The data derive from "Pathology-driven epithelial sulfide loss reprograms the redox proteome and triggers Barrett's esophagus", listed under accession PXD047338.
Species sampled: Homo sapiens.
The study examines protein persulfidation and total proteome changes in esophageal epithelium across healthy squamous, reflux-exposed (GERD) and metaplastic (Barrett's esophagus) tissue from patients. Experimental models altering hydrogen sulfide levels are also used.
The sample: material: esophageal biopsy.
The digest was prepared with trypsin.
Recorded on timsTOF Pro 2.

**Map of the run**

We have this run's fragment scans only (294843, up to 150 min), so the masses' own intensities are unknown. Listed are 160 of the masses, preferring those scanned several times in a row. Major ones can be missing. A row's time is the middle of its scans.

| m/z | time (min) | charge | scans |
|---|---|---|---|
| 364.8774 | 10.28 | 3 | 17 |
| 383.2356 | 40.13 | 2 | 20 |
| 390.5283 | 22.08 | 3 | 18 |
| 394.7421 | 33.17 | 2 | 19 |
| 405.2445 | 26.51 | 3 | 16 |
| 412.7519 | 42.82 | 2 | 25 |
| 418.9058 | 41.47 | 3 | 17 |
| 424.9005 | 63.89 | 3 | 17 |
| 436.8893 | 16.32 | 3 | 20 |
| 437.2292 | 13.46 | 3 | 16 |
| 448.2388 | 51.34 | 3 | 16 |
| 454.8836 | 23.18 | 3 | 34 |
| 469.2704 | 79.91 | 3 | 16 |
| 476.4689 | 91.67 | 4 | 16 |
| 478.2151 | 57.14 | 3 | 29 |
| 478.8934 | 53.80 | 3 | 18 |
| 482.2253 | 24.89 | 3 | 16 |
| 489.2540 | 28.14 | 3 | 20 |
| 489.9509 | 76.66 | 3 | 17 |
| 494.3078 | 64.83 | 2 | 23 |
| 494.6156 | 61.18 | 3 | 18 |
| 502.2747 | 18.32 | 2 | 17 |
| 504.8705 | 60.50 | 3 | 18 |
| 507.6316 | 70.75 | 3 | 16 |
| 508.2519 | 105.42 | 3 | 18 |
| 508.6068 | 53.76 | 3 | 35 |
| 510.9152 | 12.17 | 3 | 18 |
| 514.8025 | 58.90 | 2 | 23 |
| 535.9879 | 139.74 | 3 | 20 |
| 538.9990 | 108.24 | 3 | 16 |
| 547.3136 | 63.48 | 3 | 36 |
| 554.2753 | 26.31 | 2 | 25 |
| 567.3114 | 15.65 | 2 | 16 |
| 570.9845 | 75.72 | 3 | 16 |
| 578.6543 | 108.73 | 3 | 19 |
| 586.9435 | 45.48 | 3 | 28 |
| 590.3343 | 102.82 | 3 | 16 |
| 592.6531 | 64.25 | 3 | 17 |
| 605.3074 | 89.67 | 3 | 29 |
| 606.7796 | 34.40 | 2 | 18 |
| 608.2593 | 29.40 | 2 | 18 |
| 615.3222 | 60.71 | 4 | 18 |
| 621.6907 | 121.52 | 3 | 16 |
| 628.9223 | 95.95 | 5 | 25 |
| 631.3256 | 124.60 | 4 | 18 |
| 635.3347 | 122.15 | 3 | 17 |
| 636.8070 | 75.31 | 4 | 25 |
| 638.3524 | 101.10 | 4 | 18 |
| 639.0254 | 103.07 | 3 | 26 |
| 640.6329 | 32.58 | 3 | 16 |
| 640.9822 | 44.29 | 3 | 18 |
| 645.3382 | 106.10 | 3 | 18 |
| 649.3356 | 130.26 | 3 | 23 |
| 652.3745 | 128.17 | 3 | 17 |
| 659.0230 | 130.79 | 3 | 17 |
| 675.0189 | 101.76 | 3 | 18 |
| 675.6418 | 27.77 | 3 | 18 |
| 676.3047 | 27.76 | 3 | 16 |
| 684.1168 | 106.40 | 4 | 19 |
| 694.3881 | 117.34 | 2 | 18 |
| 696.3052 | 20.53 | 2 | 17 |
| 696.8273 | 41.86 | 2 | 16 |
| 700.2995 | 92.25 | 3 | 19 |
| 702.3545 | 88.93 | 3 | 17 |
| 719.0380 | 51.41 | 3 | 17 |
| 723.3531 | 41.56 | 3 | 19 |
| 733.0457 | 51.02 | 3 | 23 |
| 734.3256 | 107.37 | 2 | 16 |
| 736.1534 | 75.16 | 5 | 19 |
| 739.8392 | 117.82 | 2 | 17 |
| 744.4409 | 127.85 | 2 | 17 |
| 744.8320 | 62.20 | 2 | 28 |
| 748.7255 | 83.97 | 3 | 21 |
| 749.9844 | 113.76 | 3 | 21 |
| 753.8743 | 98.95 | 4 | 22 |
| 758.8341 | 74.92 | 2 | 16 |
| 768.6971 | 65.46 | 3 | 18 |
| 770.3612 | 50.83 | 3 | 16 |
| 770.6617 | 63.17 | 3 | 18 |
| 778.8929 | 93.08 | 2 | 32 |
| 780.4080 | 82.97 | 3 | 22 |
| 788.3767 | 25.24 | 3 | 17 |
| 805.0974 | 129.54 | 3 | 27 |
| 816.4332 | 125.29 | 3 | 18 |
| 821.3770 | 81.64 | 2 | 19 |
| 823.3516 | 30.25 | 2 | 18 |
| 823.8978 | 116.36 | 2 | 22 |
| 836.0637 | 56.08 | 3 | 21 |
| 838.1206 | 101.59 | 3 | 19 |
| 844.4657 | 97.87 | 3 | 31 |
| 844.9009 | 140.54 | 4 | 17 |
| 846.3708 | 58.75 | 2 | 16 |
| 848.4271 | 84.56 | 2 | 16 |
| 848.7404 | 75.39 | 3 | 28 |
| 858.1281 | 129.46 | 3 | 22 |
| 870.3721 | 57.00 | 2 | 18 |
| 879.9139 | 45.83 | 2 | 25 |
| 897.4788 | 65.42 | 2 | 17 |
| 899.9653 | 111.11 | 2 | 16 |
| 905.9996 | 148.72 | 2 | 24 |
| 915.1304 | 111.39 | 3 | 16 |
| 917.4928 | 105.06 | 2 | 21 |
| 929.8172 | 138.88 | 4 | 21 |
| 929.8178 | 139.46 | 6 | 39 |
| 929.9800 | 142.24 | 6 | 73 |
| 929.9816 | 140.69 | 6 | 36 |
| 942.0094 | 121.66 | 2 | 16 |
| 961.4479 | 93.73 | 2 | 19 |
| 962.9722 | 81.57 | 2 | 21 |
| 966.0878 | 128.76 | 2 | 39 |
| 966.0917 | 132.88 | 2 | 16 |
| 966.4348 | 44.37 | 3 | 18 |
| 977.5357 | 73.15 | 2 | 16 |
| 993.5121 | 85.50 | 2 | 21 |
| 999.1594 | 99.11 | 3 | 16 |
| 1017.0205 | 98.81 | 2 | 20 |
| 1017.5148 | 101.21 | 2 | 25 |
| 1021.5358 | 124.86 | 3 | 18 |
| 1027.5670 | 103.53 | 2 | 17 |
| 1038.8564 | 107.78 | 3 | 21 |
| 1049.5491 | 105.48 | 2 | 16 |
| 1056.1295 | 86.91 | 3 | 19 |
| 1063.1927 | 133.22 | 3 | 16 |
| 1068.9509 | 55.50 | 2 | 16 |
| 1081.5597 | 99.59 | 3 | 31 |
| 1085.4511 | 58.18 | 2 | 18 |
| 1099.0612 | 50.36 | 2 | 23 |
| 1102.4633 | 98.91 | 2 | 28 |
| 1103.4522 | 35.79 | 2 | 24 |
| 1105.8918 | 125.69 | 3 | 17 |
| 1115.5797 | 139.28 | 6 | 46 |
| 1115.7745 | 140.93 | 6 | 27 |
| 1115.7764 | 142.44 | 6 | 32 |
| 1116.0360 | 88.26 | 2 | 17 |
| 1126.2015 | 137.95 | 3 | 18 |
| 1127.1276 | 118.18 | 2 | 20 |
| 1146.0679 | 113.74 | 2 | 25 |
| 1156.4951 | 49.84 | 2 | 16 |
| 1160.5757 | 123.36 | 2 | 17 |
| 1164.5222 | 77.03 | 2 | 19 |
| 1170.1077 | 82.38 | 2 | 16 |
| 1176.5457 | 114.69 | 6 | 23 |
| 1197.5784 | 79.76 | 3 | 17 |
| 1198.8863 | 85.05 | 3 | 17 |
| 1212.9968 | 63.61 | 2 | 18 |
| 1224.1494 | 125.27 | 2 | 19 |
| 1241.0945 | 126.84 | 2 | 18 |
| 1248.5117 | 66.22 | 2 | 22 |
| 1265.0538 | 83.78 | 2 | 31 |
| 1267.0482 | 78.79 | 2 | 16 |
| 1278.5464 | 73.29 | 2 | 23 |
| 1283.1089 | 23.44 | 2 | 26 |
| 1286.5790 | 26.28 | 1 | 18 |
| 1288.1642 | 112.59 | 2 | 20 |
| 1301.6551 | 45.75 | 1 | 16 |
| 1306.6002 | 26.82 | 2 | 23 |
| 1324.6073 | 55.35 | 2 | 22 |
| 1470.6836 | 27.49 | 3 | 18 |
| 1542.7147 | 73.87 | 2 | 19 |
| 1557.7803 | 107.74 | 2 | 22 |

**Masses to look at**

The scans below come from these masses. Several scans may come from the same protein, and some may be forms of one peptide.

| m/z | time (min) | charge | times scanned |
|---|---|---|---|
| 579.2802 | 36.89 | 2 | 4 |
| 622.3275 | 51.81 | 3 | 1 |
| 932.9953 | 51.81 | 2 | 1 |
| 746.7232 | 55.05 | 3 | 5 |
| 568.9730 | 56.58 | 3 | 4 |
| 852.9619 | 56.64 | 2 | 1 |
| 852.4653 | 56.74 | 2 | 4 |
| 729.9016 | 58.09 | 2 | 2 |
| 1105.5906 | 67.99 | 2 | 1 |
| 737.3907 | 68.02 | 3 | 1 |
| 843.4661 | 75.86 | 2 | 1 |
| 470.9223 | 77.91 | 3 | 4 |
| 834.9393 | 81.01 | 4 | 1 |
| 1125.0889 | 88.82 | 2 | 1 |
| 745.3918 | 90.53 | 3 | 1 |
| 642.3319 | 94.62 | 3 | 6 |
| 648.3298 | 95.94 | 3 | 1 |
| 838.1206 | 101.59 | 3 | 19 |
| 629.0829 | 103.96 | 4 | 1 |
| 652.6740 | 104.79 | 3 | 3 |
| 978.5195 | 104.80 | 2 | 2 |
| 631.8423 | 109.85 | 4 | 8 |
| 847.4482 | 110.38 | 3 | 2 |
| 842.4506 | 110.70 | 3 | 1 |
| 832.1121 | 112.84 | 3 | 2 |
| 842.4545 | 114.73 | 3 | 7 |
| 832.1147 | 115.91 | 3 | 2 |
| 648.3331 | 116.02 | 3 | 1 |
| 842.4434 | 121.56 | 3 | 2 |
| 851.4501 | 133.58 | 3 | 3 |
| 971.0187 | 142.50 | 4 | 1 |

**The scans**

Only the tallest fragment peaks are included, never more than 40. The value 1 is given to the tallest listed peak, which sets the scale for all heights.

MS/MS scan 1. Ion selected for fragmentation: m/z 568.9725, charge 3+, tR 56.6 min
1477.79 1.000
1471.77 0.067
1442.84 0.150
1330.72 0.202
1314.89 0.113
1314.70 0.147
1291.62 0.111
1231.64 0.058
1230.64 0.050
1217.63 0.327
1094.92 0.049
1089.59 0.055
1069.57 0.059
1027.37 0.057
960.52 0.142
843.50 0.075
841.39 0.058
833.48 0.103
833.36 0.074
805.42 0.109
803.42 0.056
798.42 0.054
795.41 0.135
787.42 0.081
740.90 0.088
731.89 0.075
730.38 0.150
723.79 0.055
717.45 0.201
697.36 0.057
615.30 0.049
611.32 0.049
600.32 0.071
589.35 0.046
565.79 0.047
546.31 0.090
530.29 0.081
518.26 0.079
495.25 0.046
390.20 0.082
Identified fragments:
- y5, 589.35
- y6, 717.45
- y8, 960.52
- y10, 1217.63
- y11, 1330.72
- y12, 1477.79
- y13²⁺, 803.42
- y10-H2O²⁺, 600.32
- y12-H2O²⁺, 730.38
- int(FLE), 390.20
- int(QFLE), 518.26
Call: VQFLEQQN(+0.98)KVLETK
Conf.: 0.75
Not ruled out: VQFLEQQ(+0.98)NKVLETK (confidence 0.20)
The peaks do not settle the modification site.

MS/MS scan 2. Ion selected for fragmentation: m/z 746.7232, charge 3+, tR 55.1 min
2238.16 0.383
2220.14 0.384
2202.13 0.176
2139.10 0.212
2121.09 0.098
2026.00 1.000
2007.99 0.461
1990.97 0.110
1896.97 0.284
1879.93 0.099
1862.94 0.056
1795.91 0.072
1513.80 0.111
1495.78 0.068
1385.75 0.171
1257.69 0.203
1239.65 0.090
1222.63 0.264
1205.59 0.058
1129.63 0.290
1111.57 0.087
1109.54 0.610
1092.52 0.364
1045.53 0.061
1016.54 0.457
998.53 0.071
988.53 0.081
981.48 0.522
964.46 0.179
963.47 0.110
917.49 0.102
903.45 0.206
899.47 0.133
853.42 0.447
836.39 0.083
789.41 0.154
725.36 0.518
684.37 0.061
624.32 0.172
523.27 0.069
Identified fragments:
- y5, 523.27
- y6, 624.32
- y7, 725.36
- y8, 853.42
- y9, 981.48
- y10, 1109.54
- y11, 1222.63
- y15, 1795.91
- y16, 1896.97
- y17, 2026.00
- y18, 2139.10
- b6, 789.41
- b7, 903.45
- b8, 1016.54
- b9, 1129.63
- b10, 1257.69
- b11, 1385.75
- b12, 1513.80
- y8-NH3, 836.39
- y9-H2O, 963.47
- y9-NH3, 964.46
- y10-NH3, 1092.52
- y11-NH3, 1205.59
- y16-NH3, 1879.93
- y17-H2O, 2007.99
- y18-H2O, 2121.09
- b8-H2O, 998.53
- b10-H2O, 1239.65
- b11-H2O²⁺, 684.37
- b12-H2O, 1495.78
- parent, 2238.16
Call: VLETKW(+31.99)NLLQQQTTTTSSK
Conf.: 0.85

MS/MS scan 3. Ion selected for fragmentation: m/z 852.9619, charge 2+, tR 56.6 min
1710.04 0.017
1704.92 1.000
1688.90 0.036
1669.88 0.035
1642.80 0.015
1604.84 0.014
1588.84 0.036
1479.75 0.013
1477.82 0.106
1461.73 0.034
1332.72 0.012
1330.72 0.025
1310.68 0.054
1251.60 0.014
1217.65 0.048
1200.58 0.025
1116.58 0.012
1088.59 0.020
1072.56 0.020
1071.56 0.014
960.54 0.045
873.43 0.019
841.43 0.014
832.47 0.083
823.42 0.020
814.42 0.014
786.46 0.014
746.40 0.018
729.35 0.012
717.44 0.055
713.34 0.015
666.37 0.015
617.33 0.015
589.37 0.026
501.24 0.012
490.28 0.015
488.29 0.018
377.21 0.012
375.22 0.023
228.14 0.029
Identified fragments:
- y3, 377.21
- y4, 490.28
- y6, 717.44
- y7, 832.47
- y8, 960.54
- y9, 1088.59
- y10, 1217.65
- y11, 1330.72
- y12, 1477.82
- b2, 228.14
- b4, 488.29
- b5, 617.33
- b9, 1116.58
- y9-NH3, 1071.56
- y13-NH3, 1588.84
- parent, 1704.92
Call: VQFLEQQN(+0.98)KVLETK
Conf.: 0.95

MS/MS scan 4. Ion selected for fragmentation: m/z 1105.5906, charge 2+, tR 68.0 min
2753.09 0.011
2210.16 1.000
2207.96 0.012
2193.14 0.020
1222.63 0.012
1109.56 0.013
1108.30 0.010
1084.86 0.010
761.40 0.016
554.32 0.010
Identified fragments:
- y10, 1109.56
- y11, 1222.63
- b5-NH3, 554.32
- parent, 2210.16
Call: VLETKW(+3.99)NLLQQQTTTTSSK
Conf.: 0.35

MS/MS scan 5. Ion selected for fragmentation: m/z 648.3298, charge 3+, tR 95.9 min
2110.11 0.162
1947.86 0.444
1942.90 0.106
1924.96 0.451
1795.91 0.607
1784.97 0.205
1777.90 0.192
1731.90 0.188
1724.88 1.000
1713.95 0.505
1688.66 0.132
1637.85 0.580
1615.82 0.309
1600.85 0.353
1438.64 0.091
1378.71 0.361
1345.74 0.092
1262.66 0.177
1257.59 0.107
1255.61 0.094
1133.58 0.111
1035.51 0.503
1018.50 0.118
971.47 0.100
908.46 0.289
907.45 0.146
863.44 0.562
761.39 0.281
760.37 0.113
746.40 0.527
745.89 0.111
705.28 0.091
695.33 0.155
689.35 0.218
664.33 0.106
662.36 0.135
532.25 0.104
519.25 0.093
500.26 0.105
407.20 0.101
Identified fragments:
- y6, 760.37
- y7, 907.45
- y8, 1035.51
- y10, 1262.66
- y11²⁺, 689.35
- y12²⁺, 745.89
- y13, 1637.85
- y14, 1724.88
- y15, 1795.91
- y15-H2O, 1777.90
Call: FASFIDKVQFLEQQN(+0.98)K
Conf.: 0.60
Not ruled out: FASFIDKVQFLEQ(+0.98)QNK (confidence 0.20); FASFIDKVQFLEQQ(+0.98)NK (confidence 0.15)
The peaks do not settle the modification site.

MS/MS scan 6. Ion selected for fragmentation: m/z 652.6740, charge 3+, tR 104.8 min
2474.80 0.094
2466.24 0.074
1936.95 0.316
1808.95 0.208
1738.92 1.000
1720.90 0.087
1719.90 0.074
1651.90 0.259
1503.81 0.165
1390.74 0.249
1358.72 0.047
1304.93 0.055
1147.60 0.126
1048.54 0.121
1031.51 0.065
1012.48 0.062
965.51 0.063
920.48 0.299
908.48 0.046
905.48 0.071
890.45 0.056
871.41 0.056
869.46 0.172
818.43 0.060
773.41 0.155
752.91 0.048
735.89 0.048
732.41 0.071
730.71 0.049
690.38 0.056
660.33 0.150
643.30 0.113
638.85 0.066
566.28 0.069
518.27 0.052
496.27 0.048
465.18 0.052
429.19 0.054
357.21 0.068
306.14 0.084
Identified fragments:
- y5, 660.33
- y6, 773.41
- y7, 920.48
- y8, 1048.54
- y9, 1147.60
- y11, 1390.74
- y12, 1503.81
- y14²⁺, 869.46
- y15, 1808.95
- b3, 306.14
- b8, 908.48
- b15²⁺, 905.48
- y5-NH3, 643.30
- y8-NH3, 1031.51
- y14-H2O, 1719.90
- y14-NH3, 1720.90
- int(IDK), 357.21
Call: FASFIDKVQFLE(+14.02)QQNK
Conf.: 0.80

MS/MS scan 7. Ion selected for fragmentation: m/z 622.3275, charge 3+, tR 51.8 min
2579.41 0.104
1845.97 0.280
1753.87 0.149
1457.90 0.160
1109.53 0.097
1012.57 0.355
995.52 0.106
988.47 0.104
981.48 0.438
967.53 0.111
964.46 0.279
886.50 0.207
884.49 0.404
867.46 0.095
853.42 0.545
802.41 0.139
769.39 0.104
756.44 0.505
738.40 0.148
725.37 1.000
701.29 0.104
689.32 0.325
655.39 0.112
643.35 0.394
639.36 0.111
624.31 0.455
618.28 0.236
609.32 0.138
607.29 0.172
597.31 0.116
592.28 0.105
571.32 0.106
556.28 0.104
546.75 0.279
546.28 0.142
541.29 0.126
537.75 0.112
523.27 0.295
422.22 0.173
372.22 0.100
Compared with scan 2, this peptide measures about 373.19 Da lighter. Recurring here: that scan's y5, y6, y7, y8, y9 and y10. Moved by the same mass: scan 2's b8 to 643.35 (b5 here), b9 to 756.44 (b6 here), b10 to 884.49 (b7 here), b11 to 1012.57 (b8 here).
Identified fragments:
- y4, 422.22
- y5, 523.27
- y6, 624.31
- y7, 725.37
- y8, 853.42
- y9, 981.48
- y10, 1109.53
- b5, 643.35
- b6, 756.44
- b7, 884.49
- b8, 1012.57
- y6-NH3, 607.29
- y9-NH3, 964.46
- y10-NH3²⁺, 546.75
- b7-NH3, 867.46
- b8-NH3, 995.52
Call: TKWNLLQQQTTTTSSK
Conf.: 0.99

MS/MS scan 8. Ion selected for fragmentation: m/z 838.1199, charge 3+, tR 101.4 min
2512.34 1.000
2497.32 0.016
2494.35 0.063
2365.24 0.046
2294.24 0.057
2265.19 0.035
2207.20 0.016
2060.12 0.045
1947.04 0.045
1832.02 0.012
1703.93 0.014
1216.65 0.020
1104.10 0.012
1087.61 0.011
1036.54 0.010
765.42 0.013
Identified fragments:
- y9, 1087.61
- y10, 1216.65
- y14, 1703.93
- y15, 1832.02
- y16, 1947.04
- y17, 2060.12
- y18, 2207.20
- y18²⁺, 1104.10
- y19, 2294.24
- y19³⁺, 765.42
- y20, 2365.24
- b9, 1036.54
- b19, 2265.19
- parent, 2512.34
Call: FASFIDKVQFLEQQNKVLETK
Conf.: 0.99

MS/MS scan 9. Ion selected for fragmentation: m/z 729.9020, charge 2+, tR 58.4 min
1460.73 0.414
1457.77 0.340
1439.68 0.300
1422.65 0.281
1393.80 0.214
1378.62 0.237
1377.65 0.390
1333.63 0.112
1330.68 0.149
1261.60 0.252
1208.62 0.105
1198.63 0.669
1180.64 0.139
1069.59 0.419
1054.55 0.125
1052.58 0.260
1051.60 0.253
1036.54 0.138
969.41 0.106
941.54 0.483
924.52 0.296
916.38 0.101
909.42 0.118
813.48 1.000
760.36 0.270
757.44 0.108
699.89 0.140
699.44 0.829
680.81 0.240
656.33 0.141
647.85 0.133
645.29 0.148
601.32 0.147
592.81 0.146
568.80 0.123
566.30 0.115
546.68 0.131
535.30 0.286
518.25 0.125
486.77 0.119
Identified fragments:
- y6, 699.44
- y7, 813.48
- y8, 941.54
- y9, 1069.59
- y9²⁺, 535.30
- y10, 1198.63
- b4, 518.25
- b6, 760.36
- y8-NH3, 924.52
Call: FLEQQNKVLET(-18.01)K
Conf.: 0.15
Not ruled out: FLEQQNKVLE(-18.01)TK (confidence 0.10)
The peaks do not settle the modification site.

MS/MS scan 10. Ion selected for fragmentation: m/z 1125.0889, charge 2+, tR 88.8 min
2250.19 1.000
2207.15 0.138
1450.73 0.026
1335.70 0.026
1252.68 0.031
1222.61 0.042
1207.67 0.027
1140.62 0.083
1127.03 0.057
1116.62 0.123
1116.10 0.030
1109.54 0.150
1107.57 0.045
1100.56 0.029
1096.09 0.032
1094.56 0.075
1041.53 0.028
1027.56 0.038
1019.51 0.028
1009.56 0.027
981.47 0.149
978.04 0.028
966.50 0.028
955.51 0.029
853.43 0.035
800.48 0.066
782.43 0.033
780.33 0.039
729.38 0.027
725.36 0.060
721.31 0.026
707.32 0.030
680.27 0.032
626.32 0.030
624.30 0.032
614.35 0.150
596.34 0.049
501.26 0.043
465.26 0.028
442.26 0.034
Identified fragments:
- y7, 725.36
- y8, 853.43
- y9, 981.47
- y10, 1109.54
- y11, 1222.61
- y12, 1335.70
- b5, 614.35
- b8, 1027.56
- b9, 1140.62
- b5-H2O, 596.34
Call: VLETK(+43.01)WNLLQQQTTTTSSK
Conf.: 0.40

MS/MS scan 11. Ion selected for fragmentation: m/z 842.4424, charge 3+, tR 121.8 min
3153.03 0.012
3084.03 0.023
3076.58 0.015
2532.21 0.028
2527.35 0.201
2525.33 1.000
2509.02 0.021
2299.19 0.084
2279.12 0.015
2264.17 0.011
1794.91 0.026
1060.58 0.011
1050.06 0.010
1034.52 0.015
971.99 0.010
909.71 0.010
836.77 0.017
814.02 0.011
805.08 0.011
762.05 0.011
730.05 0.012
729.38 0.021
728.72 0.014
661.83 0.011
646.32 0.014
Identified fragments:
- y5, 646.32
- y8, 1034.52
- y15, 1794.91
- y19, 2299.19
- parent-NH3³⁺, 836.77
- parent, 2525.33
Call: LLNN(+0.98)KFASFIDKVQFLEQQNK
Conf.: 0.15
Not ruled out: LLN(+0.98)NKFASFIDKVQFLEQQNK (confidence 0.15)
The peaks do not settle the modification site.

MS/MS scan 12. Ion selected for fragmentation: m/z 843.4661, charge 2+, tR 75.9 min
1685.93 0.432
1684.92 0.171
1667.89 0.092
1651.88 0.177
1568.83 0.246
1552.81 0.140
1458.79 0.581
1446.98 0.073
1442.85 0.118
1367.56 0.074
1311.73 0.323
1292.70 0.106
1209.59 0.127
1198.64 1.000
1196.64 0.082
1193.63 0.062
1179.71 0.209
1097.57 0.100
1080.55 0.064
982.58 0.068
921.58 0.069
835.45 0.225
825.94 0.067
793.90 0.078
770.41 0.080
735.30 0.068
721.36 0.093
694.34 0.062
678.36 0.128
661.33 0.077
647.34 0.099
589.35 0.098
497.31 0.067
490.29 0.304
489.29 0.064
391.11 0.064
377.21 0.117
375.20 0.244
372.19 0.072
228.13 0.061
Identified fragments:
- y4, 490.29
- y5, 589.35
- y10, 1198.64
- y11, 1311.73
- y12, 1458.79
- b2, 228.13
- b3, 375.20
- b9, 1097.57
- b10, 1196.64
- b13²⁺, 770.41
- y13-H2O, 1568.83
- b9-NH3, 1080.55
- b11-NH3, 1292.70
- parent, 1685.93
- int(FLE(-18.01)), 372.19
Call: VQFLE(-18.01)QQNKVLETK
Conf.: 0.35

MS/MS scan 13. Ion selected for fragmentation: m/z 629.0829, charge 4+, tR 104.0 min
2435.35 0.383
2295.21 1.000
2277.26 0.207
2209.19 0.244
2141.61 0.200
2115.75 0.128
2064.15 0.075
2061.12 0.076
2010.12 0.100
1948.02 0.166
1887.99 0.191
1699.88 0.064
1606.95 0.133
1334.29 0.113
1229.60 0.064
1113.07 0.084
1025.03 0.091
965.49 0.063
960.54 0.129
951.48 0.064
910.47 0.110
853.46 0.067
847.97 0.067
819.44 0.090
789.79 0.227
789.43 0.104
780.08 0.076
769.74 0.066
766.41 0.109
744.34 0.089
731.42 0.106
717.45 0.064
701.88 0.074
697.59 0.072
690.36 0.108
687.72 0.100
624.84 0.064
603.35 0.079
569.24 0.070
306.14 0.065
Identified fragments:
- y6, 717.45
- y8, 960.54
- y16, 1948.02
- y17, 2061.12
- y17³⁺, 687.72
- y19, 2295.21
- y20³⁺, 789.43
- b3, 306.14
- parent-NH3⁴⁺, 624.84
Call: FASFIDKVQFLEQQN(+0.98)KVLETK
Conf.: 0.30
Not ruled out: FASFIDKVQFLEQQ(+0.98)NKVLETK (confidence 0.05)
The peaks do not settle the modification site.

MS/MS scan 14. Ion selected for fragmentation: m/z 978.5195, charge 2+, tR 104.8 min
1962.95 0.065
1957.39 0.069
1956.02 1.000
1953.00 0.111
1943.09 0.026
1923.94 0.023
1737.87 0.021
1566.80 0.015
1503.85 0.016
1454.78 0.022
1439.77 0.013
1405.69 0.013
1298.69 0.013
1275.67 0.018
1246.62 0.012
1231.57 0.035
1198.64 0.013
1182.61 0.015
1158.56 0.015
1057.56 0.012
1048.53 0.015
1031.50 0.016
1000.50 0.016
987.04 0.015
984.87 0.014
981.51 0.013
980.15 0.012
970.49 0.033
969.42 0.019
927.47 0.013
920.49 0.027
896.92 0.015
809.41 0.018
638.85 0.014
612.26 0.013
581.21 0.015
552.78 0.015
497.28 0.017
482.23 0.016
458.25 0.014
Identified fragments:
- y7, 920.49
- y8, 1048.53
- b7, 809.41
- b12, 1439.77
- y8-NH3, 1031.50
- parent, 1956.02
Call: FASFIDKVQFLE(+14.02)QQNK
Conf.: 0.35

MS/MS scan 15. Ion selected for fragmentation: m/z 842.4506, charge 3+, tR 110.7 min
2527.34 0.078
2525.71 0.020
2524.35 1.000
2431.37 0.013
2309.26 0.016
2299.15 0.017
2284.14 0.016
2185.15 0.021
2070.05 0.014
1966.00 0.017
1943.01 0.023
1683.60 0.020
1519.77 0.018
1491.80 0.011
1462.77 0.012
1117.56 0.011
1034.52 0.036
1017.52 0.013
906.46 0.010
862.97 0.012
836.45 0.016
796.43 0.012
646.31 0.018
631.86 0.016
Identified fragments:
- y5, 646.31
- y7, 906.46
- y8, 1034.52
- y19, 2299.15
- b13, 1491.80
- parent-H2O³⁺, 836.45
Call: LLNN(+0.98)KFASFIDKVQFLEQQNK
Conf.: 0.40
Not ruled out: LLN(+0.98)NKFASFIDKVQFLEQQNK (confidence 0.35)
The peaks do not settle the modification site.

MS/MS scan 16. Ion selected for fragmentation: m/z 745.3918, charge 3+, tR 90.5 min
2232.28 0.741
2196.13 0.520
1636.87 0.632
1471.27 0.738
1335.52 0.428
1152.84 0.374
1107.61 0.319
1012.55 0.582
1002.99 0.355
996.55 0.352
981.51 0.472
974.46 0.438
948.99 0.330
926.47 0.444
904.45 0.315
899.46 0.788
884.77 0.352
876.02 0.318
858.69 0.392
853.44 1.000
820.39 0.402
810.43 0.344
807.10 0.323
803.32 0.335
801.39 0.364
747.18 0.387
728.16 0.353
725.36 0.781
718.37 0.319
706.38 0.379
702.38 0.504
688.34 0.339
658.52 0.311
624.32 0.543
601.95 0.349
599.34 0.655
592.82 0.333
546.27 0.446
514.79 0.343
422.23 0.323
Identified fragments:
- y4, 422.23
- y6, 624.32
- y7, 725.36
- y8, 853.44
- b5, 599.34
- b7, 899.46
- b8, 1012.55
- y10-H2O²⁺, 546.27
- b9-H2O, 1107.61
- b16-NH3²⁺, 948.99
Call: (+27.99)-VLETKWNLLQQQTTTTSSK
Conf.: 0.25
Not ruled out: VLETK(+27.99)WNLLQQQTTTTSSK (confidence 0.10)
The peaks do not settle the modification site.

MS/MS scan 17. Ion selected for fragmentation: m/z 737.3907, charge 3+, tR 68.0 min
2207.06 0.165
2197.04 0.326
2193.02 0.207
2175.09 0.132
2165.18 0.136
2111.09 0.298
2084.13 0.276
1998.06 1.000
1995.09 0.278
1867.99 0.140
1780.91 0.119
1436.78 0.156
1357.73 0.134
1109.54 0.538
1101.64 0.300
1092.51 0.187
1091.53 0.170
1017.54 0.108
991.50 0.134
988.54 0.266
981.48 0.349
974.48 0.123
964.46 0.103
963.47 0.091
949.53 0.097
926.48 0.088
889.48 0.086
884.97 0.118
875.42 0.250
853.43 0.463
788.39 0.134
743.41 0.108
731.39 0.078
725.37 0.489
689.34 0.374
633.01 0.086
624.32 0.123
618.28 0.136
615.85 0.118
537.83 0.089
Identified fragments:
- y6, 624.32
- y7, 725.37
- y8, 853.43
- y9, 981.48
- y10, 1109.54
- y18, 2111.09
- b8, 988.54
- b9, 1101.64
- b11, 1357.73
- b12²⁺, 743.41
- y9-H2O, 963.47
- y9-NH3, 964.46
- y10-H2O, 1091.53
- y10-NH3, 1092.51
- y16-NH3²⁺, 926.48
- parent-H2O³⁺, 731.39
Call: VLETKW(+3.99)NLLQQQTTTTSSK
Conf.: 0.35

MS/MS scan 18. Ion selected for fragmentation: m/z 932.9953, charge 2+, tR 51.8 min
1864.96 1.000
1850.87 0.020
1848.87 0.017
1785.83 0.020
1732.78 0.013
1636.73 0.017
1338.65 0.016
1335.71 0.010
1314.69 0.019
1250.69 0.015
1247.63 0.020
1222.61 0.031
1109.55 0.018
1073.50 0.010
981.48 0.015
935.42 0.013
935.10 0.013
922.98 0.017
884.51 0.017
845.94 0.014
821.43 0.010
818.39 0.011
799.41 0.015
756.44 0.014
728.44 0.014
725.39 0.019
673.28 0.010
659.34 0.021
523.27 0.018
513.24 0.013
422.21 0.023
Same neutral mass as scan 7, at another charge and at about the same time. Recurring here: scan 7's b6, y5, y9 and y10.
Identified fragments:
- y5, 523.27
- y9, 981.48
- y10, 1109.55
- y11, 1222.61
- y12, 1335.71
- y13²⁺, 725.39
- b6, 756.44
- b7, 884.51
- y12-H2O²⁺, 659.34
- b4-NH3, 513.24
Call: TKWNLLQQQTTTTSSK
Conf.: 0.90

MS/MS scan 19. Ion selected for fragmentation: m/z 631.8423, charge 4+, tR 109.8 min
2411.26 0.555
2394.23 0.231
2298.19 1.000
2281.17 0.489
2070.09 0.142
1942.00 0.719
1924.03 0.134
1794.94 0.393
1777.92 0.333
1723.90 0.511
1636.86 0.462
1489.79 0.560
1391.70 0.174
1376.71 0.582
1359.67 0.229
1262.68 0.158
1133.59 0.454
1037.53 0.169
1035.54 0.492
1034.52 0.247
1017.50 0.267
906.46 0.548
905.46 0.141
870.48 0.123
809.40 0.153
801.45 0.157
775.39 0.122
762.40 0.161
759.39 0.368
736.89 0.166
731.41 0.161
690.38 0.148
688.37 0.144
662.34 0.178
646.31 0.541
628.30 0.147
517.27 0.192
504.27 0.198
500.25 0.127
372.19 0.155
Identified fragments:
- y4, 517.27
- y5, 646.31
- y6, 759.39
- y7, 906.46
- y8, 1034.52
- y9, 1133.59
- y11, 1376.71
- y12, 1489.79
- y13, 1636.86
- y14, 1723.90
- y15, 1794.94
- y16, 1942.00
- y17, 2070.09
- y19, 2298.19
- y20, 2411.26
- b7, 801.45
- y3-NH3, 372.19
- y4-NH3, 500.25
- y5-H2O, 628.30
- y8-NH3, 1017.50
- y11-NH3, 1359.67
- y12-NH3²⁺, 736.89
- y15-NH3, 1777.92
- y19-NH3, 2281.17
- y20-NH3, 2394.23
- b8-H2O, 870.48
- parent²⁺, 1262.68
Call: LLNNKFASFIDKVQFLEQQNK
Conf.: 0.99

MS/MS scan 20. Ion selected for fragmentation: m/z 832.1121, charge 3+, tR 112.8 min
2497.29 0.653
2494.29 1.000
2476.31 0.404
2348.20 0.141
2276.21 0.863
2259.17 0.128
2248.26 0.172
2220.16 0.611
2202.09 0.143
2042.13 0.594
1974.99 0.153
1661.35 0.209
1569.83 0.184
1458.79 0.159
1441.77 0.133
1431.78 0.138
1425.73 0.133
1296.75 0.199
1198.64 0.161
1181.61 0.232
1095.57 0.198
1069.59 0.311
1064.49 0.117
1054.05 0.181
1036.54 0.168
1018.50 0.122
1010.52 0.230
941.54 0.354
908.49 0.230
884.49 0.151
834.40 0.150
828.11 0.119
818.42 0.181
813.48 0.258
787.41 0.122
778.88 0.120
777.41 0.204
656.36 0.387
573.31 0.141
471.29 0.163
Relative to scan 8, the neutral mass is about 18.02 Da lighter. The peaks in common include that scan's b9. Moved by the same mass: that scan's y9 to 1069.59, y10 to 1198.64, y17 to 2042.13, y19 to 2276.21.
Identified fragments:
- y7, 813.48
- y8, 941.54
- y9, 1069.59
- y10, 1198.64
- y11²⁺, 656.36
- y12, 1458.79
- y17, 2042.13
- y19, 2276.21
- b8, 908.49
- b9, 1036.54
- b12, 1425.73
- b13²⁺, 777.41
- b20, 2348.20
- y10-NH3, 1181.61
- y12-NH3, 1441.77
- y13-NH3, 1569.83
- y19-NH3, 2259.17
Call: FASFIDKVQFLEQQNKVLET(-18.01)K
Conf.: 0.55
Not ruled out: FASFIDKVQFLEQQNKVLE(-18.01)TK (confidence 0.30)
The peaks do not settle the modification site.

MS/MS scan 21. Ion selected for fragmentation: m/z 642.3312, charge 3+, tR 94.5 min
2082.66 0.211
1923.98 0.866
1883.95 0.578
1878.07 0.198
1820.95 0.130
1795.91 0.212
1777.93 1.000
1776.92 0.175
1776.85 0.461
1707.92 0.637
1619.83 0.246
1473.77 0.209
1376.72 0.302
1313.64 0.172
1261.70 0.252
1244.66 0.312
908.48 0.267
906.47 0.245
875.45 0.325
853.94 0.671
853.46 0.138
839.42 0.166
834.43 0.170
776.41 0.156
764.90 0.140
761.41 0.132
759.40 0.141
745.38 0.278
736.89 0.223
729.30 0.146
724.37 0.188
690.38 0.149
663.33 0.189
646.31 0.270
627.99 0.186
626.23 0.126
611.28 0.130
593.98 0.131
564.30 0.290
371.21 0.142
Relative to scan 19, the neutral mass is about 599.37 Da lighter. Shared peaks include scan 19's y5, y6 and y7.
Identified fragments:
- y5, 646.31
- y6, 759.40
- y7, 906.47
- y10, 1244.66
- y12²⁺, 736.89
- y13, 1619.83
- y14²⁺, 853.94
- y15, 1777.93
- b8, 908.48
Call: FASFIDKVQ(-17.03)FLEQQNK
Conf.: 0.75

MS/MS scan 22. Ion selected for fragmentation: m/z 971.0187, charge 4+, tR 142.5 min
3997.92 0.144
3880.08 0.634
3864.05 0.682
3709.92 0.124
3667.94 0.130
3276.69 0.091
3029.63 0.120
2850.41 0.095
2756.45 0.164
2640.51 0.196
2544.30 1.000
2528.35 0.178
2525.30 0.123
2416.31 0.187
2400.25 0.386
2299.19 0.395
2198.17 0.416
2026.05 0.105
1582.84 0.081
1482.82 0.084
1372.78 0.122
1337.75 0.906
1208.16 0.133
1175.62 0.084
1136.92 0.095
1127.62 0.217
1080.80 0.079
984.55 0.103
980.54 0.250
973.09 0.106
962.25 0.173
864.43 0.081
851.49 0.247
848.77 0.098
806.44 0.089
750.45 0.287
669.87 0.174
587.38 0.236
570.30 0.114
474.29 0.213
Identified fragments:
- y4, 474.29
- y5, 587.38
- y6, 750.45
- y7, 851.49
- y8, 980.54
- y9, 1127.62
- y11, 1337.75
- y19, 2198.17
- y20, 2299.19
- y21, 2400.25
- y22, 2528.35
- b8, 984.55
- b13, 1582.84
- b21²⁺, 1208.16
- b22, 2544.30
- b22³⁺, 848.77
- b28-H2O, 3276.69
Call: VLETKWNLLQQQTTTTSSKNLEPLFETYLSVLR
Conf.: 0.90

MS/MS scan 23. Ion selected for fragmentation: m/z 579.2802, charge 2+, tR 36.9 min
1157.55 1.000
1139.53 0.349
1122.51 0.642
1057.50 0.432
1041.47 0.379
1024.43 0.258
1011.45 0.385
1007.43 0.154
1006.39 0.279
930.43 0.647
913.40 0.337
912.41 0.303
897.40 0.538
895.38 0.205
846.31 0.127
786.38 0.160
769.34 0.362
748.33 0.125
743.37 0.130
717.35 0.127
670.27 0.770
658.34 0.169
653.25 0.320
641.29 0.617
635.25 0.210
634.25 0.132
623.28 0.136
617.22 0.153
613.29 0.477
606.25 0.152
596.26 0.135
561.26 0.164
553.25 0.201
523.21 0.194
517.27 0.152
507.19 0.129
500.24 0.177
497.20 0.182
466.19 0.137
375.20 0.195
Identified fragments:
- y4, 517.27
- y5, 670.27
- y7, 930.43
- b3, 375.20
- b5, 641.29
- b6, 769.34
- b7, 897.40
- b8, 1011.45
- y4-NH3, 500.24
- y5-NH3, 653.25
- y7-H2O, 912.41
- y7-NH3, 913.40
- y8-NH3, 1041.47
- b5-H2O, 623.28
- a5, 613.29
- parent, 1157.55
- int(LE(+23.96)QQ), 523.21
Call: VQFLEQQNK and an aluminium ion in place of three protons (+23.958 Da), position not fixed by the fragments
Conf.: 0.90

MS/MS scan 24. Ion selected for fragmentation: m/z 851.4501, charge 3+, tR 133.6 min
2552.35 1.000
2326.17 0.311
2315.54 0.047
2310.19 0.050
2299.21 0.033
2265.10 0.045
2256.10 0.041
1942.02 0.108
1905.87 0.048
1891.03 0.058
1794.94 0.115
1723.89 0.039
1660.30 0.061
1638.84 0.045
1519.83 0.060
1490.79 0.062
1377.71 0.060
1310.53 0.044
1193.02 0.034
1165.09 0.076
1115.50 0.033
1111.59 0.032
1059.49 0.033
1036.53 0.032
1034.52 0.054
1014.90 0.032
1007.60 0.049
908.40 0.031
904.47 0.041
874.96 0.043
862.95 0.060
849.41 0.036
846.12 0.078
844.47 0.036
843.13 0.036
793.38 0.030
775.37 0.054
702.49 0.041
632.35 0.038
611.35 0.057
Identified fragments:
- y8, 1034.52
- y14, 1723.89
- y15, 1794.94
- y16, 1942.02
- y19, 2326.17
- b5, 611.35
- parent, 2552.35
Call: LLNNK(+27.99)FASFIDKVQFLEQQNK
Conf.: 0.35
Not ruled out: (+27.99)-LLNNKFASFIDKVQFLEQQNK (confidence 0.05)
The peaks do not settle the modification site.

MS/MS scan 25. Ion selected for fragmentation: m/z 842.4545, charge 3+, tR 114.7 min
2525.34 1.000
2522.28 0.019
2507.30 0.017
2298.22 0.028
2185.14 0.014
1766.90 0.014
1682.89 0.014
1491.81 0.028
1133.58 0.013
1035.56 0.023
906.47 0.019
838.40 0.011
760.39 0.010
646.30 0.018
Identified fragments:
- y5, 646.30
- y7, 906.47
- y9, 1133.58
- y19, 2298.22
- b9, 1035.56
Call: LLNNKFASFIDKVQFLEQQNK isolated at M+1
Conf.: 0.60
Not ruled out: LLNN(+0.98)KFASFIDKVQFLEQQNK (confidence 0.10); LLN(+0.98)NKFASFIDKVQFLEQQNK (confidence 0.10)

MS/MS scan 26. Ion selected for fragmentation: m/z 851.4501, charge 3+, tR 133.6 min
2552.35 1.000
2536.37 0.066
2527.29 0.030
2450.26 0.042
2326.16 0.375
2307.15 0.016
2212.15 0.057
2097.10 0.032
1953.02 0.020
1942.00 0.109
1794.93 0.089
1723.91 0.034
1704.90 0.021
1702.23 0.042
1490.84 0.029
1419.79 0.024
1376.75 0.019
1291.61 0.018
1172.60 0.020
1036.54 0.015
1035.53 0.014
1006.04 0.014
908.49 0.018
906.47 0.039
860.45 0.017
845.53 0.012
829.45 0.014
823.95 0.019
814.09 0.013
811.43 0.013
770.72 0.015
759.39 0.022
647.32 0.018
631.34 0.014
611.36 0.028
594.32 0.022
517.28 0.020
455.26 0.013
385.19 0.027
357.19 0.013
Compared with scan 19, this peptide measures about 27.99 Da heavier. Recurring here: that scan's y4, y6, y7, y14, y15 and y16. Moved by the same mass: scan 19's b7 to 829.45, y19 to 2326.16.
Identified fragments:
- y4, 517.28
- y6, 759.39
- y7, 906.47
- y10²⁺, 631.34
- y14, 1723.91
- y15, 1794.93
- y16, 1942.00
- y18, 2212.15
- y19, 2326.16
- b4, 455.26
- b5, 611.36
- b7, 829.45
- b12, 1419.79
- b14²⁺, 823.95
- b5-NH3, 594.32
- parent, 2552.35
Call: LLNNK(+27.99)FASFIDKVQFLEQQNK
Conf.: 0.75
Not ruled out: (+27.99)-LLNNKFASFIDKVQFLEQQNK (confidence 0.15)
The peaks do not settle the modification site.

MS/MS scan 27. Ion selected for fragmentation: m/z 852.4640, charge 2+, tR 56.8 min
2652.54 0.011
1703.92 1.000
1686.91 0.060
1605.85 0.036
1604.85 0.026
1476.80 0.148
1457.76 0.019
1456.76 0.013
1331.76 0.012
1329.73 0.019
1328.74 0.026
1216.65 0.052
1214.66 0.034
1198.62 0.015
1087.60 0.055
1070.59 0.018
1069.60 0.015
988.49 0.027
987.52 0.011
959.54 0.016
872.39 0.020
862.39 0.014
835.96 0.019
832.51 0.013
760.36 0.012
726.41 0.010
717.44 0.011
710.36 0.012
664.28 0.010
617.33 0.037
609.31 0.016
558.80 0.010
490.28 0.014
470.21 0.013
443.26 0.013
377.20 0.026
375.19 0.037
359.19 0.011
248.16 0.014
Relative to scan 3, this peptide measures about 1.00 Da lighter. Shared peaks include scan 3's b5, y3, y4 and y6. Moved by the same mass: scan 3's y8 to 959.54, y9 to 1087.60, y10 to 1216.65, y11 to 1329.73, y12 to 1476.80.
Identified fragments:
- y2, 248.16
- y3, 377.20
- y4, 490.28
- y6, 717.44
- y8, 959.54
- y9, 1087.60
- y10, 1216.65
- y11, 1329.73
- y12, 1476.80
- y13, 1604.85
- b3, 375.19
- b5, 617.33
- b10, 1214.66
- b12, 1456.76
- y3-H2O, 359.19
- y9-H2O, 1069.60
- y9-NH3, 1070.59
- y10-H2O, 1198.62
- parent, 1703.92
- b12+i, 1457.76
- y13+i, 1605.85
Call: VQFLEQQNKVLETK
Conf.: 0.99

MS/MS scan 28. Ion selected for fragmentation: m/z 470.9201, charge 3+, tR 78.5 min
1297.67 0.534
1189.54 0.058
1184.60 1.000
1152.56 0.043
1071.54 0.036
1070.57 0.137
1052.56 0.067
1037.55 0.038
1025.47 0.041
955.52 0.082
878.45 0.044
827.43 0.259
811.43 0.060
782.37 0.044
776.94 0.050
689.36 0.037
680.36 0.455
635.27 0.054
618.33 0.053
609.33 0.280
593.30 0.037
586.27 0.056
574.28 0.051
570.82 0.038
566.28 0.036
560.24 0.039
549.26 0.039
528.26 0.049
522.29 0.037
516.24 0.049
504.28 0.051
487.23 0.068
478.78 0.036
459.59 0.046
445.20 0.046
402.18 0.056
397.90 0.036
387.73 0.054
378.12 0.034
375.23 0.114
Identified fragments:
- y3, 375.23
- y4, 522.29
- y5, 609.33
- y6, 680.36
- y7, 827.43
- y8, 955.52
- y9, 1070.57
- y10, 1184.60
- y11, 1297.67
- y4-H2O, 504.28
- y9-H2O, 1052.56
Call: LLNN(+0.98)KFASFIDK
Conf.: 0.65
Not ruled out: LLN(+0.98)NKFASFIDK (confidence 0.30)
The peaks do not settle the modification site.

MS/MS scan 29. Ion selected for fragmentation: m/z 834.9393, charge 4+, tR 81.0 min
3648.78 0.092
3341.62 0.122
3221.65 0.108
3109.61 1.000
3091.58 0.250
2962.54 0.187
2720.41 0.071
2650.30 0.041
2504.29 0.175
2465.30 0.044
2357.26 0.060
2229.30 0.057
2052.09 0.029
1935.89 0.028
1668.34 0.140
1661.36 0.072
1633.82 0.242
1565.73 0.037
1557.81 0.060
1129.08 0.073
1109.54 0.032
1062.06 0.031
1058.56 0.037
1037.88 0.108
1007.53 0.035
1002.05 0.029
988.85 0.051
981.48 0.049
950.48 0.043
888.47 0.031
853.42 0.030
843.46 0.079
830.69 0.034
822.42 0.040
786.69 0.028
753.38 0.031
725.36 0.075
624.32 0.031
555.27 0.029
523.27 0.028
Identified fragments:
- y5, 523.27
- y6, 624.32
- y7, 725.36
- y8, 853.42
- y9, 981.48
- y10, 1109.54
- y10²⁺, 555.27
- y18²⁺, 1062.06
- y23, 2720.41
- y24³⁺, 950.48
- y25, 2962.54
- y26, 3109.61
- b13, 1557.81
- b14²⁺, 843.46
- y14-H2O, 1633.82
- y26-H2O, 3091.58
- parent-NH3⁴⁺, 830.69
Call: VQFLEQQNKVLETKW(+15.99)NLLQQQTTTTSSK
Conf.: 0.35

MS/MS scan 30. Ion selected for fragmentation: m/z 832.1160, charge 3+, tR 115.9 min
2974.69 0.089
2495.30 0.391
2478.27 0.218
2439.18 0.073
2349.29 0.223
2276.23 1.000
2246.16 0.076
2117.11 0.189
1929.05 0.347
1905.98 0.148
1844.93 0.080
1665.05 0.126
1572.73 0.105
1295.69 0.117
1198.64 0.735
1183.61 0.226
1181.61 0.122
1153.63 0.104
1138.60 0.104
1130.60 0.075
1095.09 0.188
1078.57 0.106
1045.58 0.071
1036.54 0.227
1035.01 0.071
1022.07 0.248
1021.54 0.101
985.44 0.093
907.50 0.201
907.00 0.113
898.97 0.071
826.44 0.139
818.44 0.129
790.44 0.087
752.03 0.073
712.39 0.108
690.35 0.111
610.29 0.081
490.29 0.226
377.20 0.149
Against scan 8, the neutral mass is about 18.01 Da lighter. Recurring here: scan 8's b9. Shifted by that mass, divided by the ion's charge: scan 8's y10 to 1198.64, y16 to 1929.05, y18²⁺ to 1095.09, y19 to 2276.23.
Identified fragments:
- y3, 377.20
- y4, 490.29
- y10, 1198.64
- y15²⁺, 907.50
- y16, 1929.05
- y17²⁺, 1021.54
- y18²⁺, 1095.09
- y19, 2276.23
- y19²⁺, 1138.60
- b9, 1036.54
- b10, 1183.61
- b16, 1905.98
- y10-NH3, 1181.61
- parent-NH3³⁺, 826.44
Call: FASFIDKVQFLE(-18.01)QQNKVLETK
Conf.: 0.80

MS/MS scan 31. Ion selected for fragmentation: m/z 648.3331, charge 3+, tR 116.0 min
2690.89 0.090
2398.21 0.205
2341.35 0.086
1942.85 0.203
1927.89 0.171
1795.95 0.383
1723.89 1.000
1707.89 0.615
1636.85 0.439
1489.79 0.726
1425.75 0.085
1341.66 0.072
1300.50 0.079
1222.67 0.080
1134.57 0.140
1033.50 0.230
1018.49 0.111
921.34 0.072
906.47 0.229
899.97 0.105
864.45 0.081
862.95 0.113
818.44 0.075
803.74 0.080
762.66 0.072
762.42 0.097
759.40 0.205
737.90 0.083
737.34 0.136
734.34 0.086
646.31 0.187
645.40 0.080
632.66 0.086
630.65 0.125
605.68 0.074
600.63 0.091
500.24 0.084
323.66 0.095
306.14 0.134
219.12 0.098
Relative to scan 19, the neutral mass is about 581.36 Da lighter. The peaks in common include scan 19's y5, y6 and y7.
Identified fragments:
- y5, 646.31
- y5²⁺, 323.66
- y6, 759.40
- y7, 906.47
- y9, 1134.57
- y14²⁺, 862.95
- y15, 1795.95
- b2, 219.12
- b3, 306.14
- y4-NH3, 500.24
- y8-NH3, 1018.49
Call: FASFIDKVQ(+0.98)FLEQQNK
Conf.: 0.90

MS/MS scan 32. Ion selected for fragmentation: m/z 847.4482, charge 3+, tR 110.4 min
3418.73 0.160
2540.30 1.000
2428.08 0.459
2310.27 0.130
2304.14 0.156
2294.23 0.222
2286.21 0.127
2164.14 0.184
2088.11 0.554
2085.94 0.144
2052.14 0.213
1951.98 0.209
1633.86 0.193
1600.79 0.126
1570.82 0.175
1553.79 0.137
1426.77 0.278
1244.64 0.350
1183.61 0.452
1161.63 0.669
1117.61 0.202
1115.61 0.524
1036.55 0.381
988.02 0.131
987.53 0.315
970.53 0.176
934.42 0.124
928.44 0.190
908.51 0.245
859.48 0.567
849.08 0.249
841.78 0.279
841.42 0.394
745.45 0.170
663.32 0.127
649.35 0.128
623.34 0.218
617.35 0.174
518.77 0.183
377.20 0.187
Against scan 8, the neutral mass is about 27.98 Da heavier. Recurring here: that scan's b9. Moved by the same mass: scan 8's y9 to 1115.61, y10 to 1244.64, y17 to 2088.11.
Identified fragments:
- y3, 377.20
- y6, 745.45
- y7, 859.48
- y8, 987.53
- y9, 1115.61
- y10, 1244.64
- y16²⁺, 988.02
- y17, 2088.11
- y19²⁺, 1161.63
- b9, 1036.55
- b9²⁺, 518.77
- b10, 1183.61
- b13, 1553.79
- b14²⁺, 841.42
- b16, 1951.98
- b18, 2164.14
- y8-NH3, 970.53
- b6-H2O, 663.32
- parent-NH3³⁺, 841.78
Call: FASFIDKVQFLEQQNK(+27.99)VLETK
Conf.: 0.90

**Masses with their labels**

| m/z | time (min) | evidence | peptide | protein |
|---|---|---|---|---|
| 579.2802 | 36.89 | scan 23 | VQFLEQQNK + an aluminium ion in place of three protons (+23.958 Da) (site open) | KRT4 (or a close relative), a contaminant |
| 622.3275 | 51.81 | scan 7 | TKWNLLQQQTTTTSSK | KRT4 (or a close relative), a contaminant |
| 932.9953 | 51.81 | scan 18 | TKWNLLQQQTTTTSSK | KRT4 (or a close relative), a contaminant |
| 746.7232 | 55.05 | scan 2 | VLETKW(+31.99)NLLQQQTTTTSSK | KRT4 (or a close relative), a contaminant |
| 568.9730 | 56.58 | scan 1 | VQFLEQQN(+0.98)KVLETK (site uncertain) | KRT4 (or a close relative), a contaminant |
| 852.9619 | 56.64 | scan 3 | VQFLEQQN(+0.98)KVLETK | KRT4 (or a close relative), a contaminant |
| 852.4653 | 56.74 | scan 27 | VQFLEQQNKVLETK | KRT4 (or a close relative), a contaminant |
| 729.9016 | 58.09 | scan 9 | FLEQQNKVLET(-18.01)K (only a guess) | KRT4 (or a close relative), a contaminant, if the peptide is right |
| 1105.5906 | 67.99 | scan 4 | VLETKW(+3.99)NLLQQQTTTTSSK (only a guess) | KRT4 (or a close relative), a contaminant, if the peptide is right |
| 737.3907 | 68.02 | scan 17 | VLETKW(+3.99)NLLQQQTTTTSSK (only a guess) | KRT4 (or a close relative), a contaminant, if the peptide is right |
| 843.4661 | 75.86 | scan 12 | VQFLE(-18.01)QQNKVLETK (only a guess) | KRT4 (or a close relative), a contaminant, if the peptide is right |
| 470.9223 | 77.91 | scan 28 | LLNN(+0.98)KFASFIDK (site uncertain) | KRT4 (or a close relative), a contaminant |
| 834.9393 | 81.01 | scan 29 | VQFLEQQNKVLETKW(+15.99)NLLQQQTTTTSSK (only a guess) | KRT4 (or a close relative), a contaminant, if the peptide is right |
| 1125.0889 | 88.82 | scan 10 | VLETK(+43.01)WNLLQQQTTTTSSK (only a guess) | KRT4 (or a close relative), a contaminant, if the peptide is right |
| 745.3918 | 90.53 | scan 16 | (+27.99)-VLETKWNLLQQQTTTTSSK (only a guess) | KRT4 (or a close relative), a contaminant, if the peptide is right |
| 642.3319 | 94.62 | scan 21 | FASFIDKVQ(-17.03)FLEQQNK (uncertain) | KRT4 (or a close relative), a contaminant, if the peptide is right |
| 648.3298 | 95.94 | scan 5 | FASFIDKVQFLEQQN(+0.98)K (site uncertain) | KRT4 (or a close relative), a contaminant |
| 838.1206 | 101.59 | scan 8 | FASFIDKVQFLEQQNKVLETK | KRT4 (or a close relative), a contaminant |
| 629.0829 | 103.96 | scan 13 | FASFIDKVQFLEQQN(+0.98)KVLETK (only a guess) | KRT4 (or a close relative), a contaminant, if the peptide is right |
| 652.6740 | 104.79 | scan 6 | FASFIDKVQFLE(+14.02)QQNK (uncertain) | KRT4 (or a close relative), a contaminant, if the peptide is right |
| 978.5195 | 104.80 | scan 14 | FASFIDKVQFLE(+14.02)QQNK (only a guess) | KRT4 (or a close relative), a contaminant, if the peptide is right |
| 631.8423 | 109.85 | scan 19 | LLNNKFASFIDKVQFLEQQNK | KRT4 (or a close relative), a contaminant |
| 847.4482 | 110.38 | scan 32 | FASFIDKVQFLEQQNK(+27.99)VLETK | KRT4 (or a close relative), a contaminant |
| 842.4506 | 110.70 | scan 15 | LLNN(+0.98)KFASFIDKVQFLEQQNK (only a guess) | KRT4 (or a close relative), a contaminant, if the peptide is right |
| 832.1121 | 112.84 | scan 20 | FASFIDKVQFLEQQNKVLET(-18.01)K (site uncertain) | KRT4 (or a close relative), a contaminant |
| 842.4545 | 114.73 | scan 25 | LLNNKFASFIDKVQFLEQQNK isolated at M+1 (modification uncertain) | KRT4 (or a close relative), a contaminant |
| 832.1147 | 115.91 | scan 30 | FASFIDKVQFLE(-18.01)QQNKVLETK (uncertain) | KRT4 (or a close relative), a contaminant, if the peptide is right |
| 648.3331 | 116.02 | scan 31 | FASFIDKVQ(+0.98)FLEQQNK | KRT4 (or a close relative), a contaminant |
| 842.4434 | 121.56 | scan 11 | LLNN(+0.98)KFASFIDKVQFLEQQNK (only a guess) | KRT4 (or a close relative), a contaminant, if the peptide is right |
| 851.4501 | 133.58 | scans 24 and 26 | LLNNK(+27.99)FASFIDKVQFLEQQNK (site uncertain) | KRT4 (or a close relative), a contaminant |
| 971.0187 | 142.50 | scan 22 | VLETKWNLLQQQTTTTSSKNLEPLFETYLSVLR | KRT4 (or a close relative), a contaminant |

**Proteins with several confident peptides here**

- Scans 1, 2, 3, 5, 7, 8, 18, 19, 20, 22, 23, 25, 26, 27, 28, 31 and 32: 9 peptides of Keratin, type II cytoskeletal 4 (KRT4, P19013), a common contaminant. These scans cover residues 143-196 of its 520 residues. Scans 4, 6, 9, 10, 11, 12, 13, 14, 15, 16, 17, 21, 24, 29 and 30 may belong here too.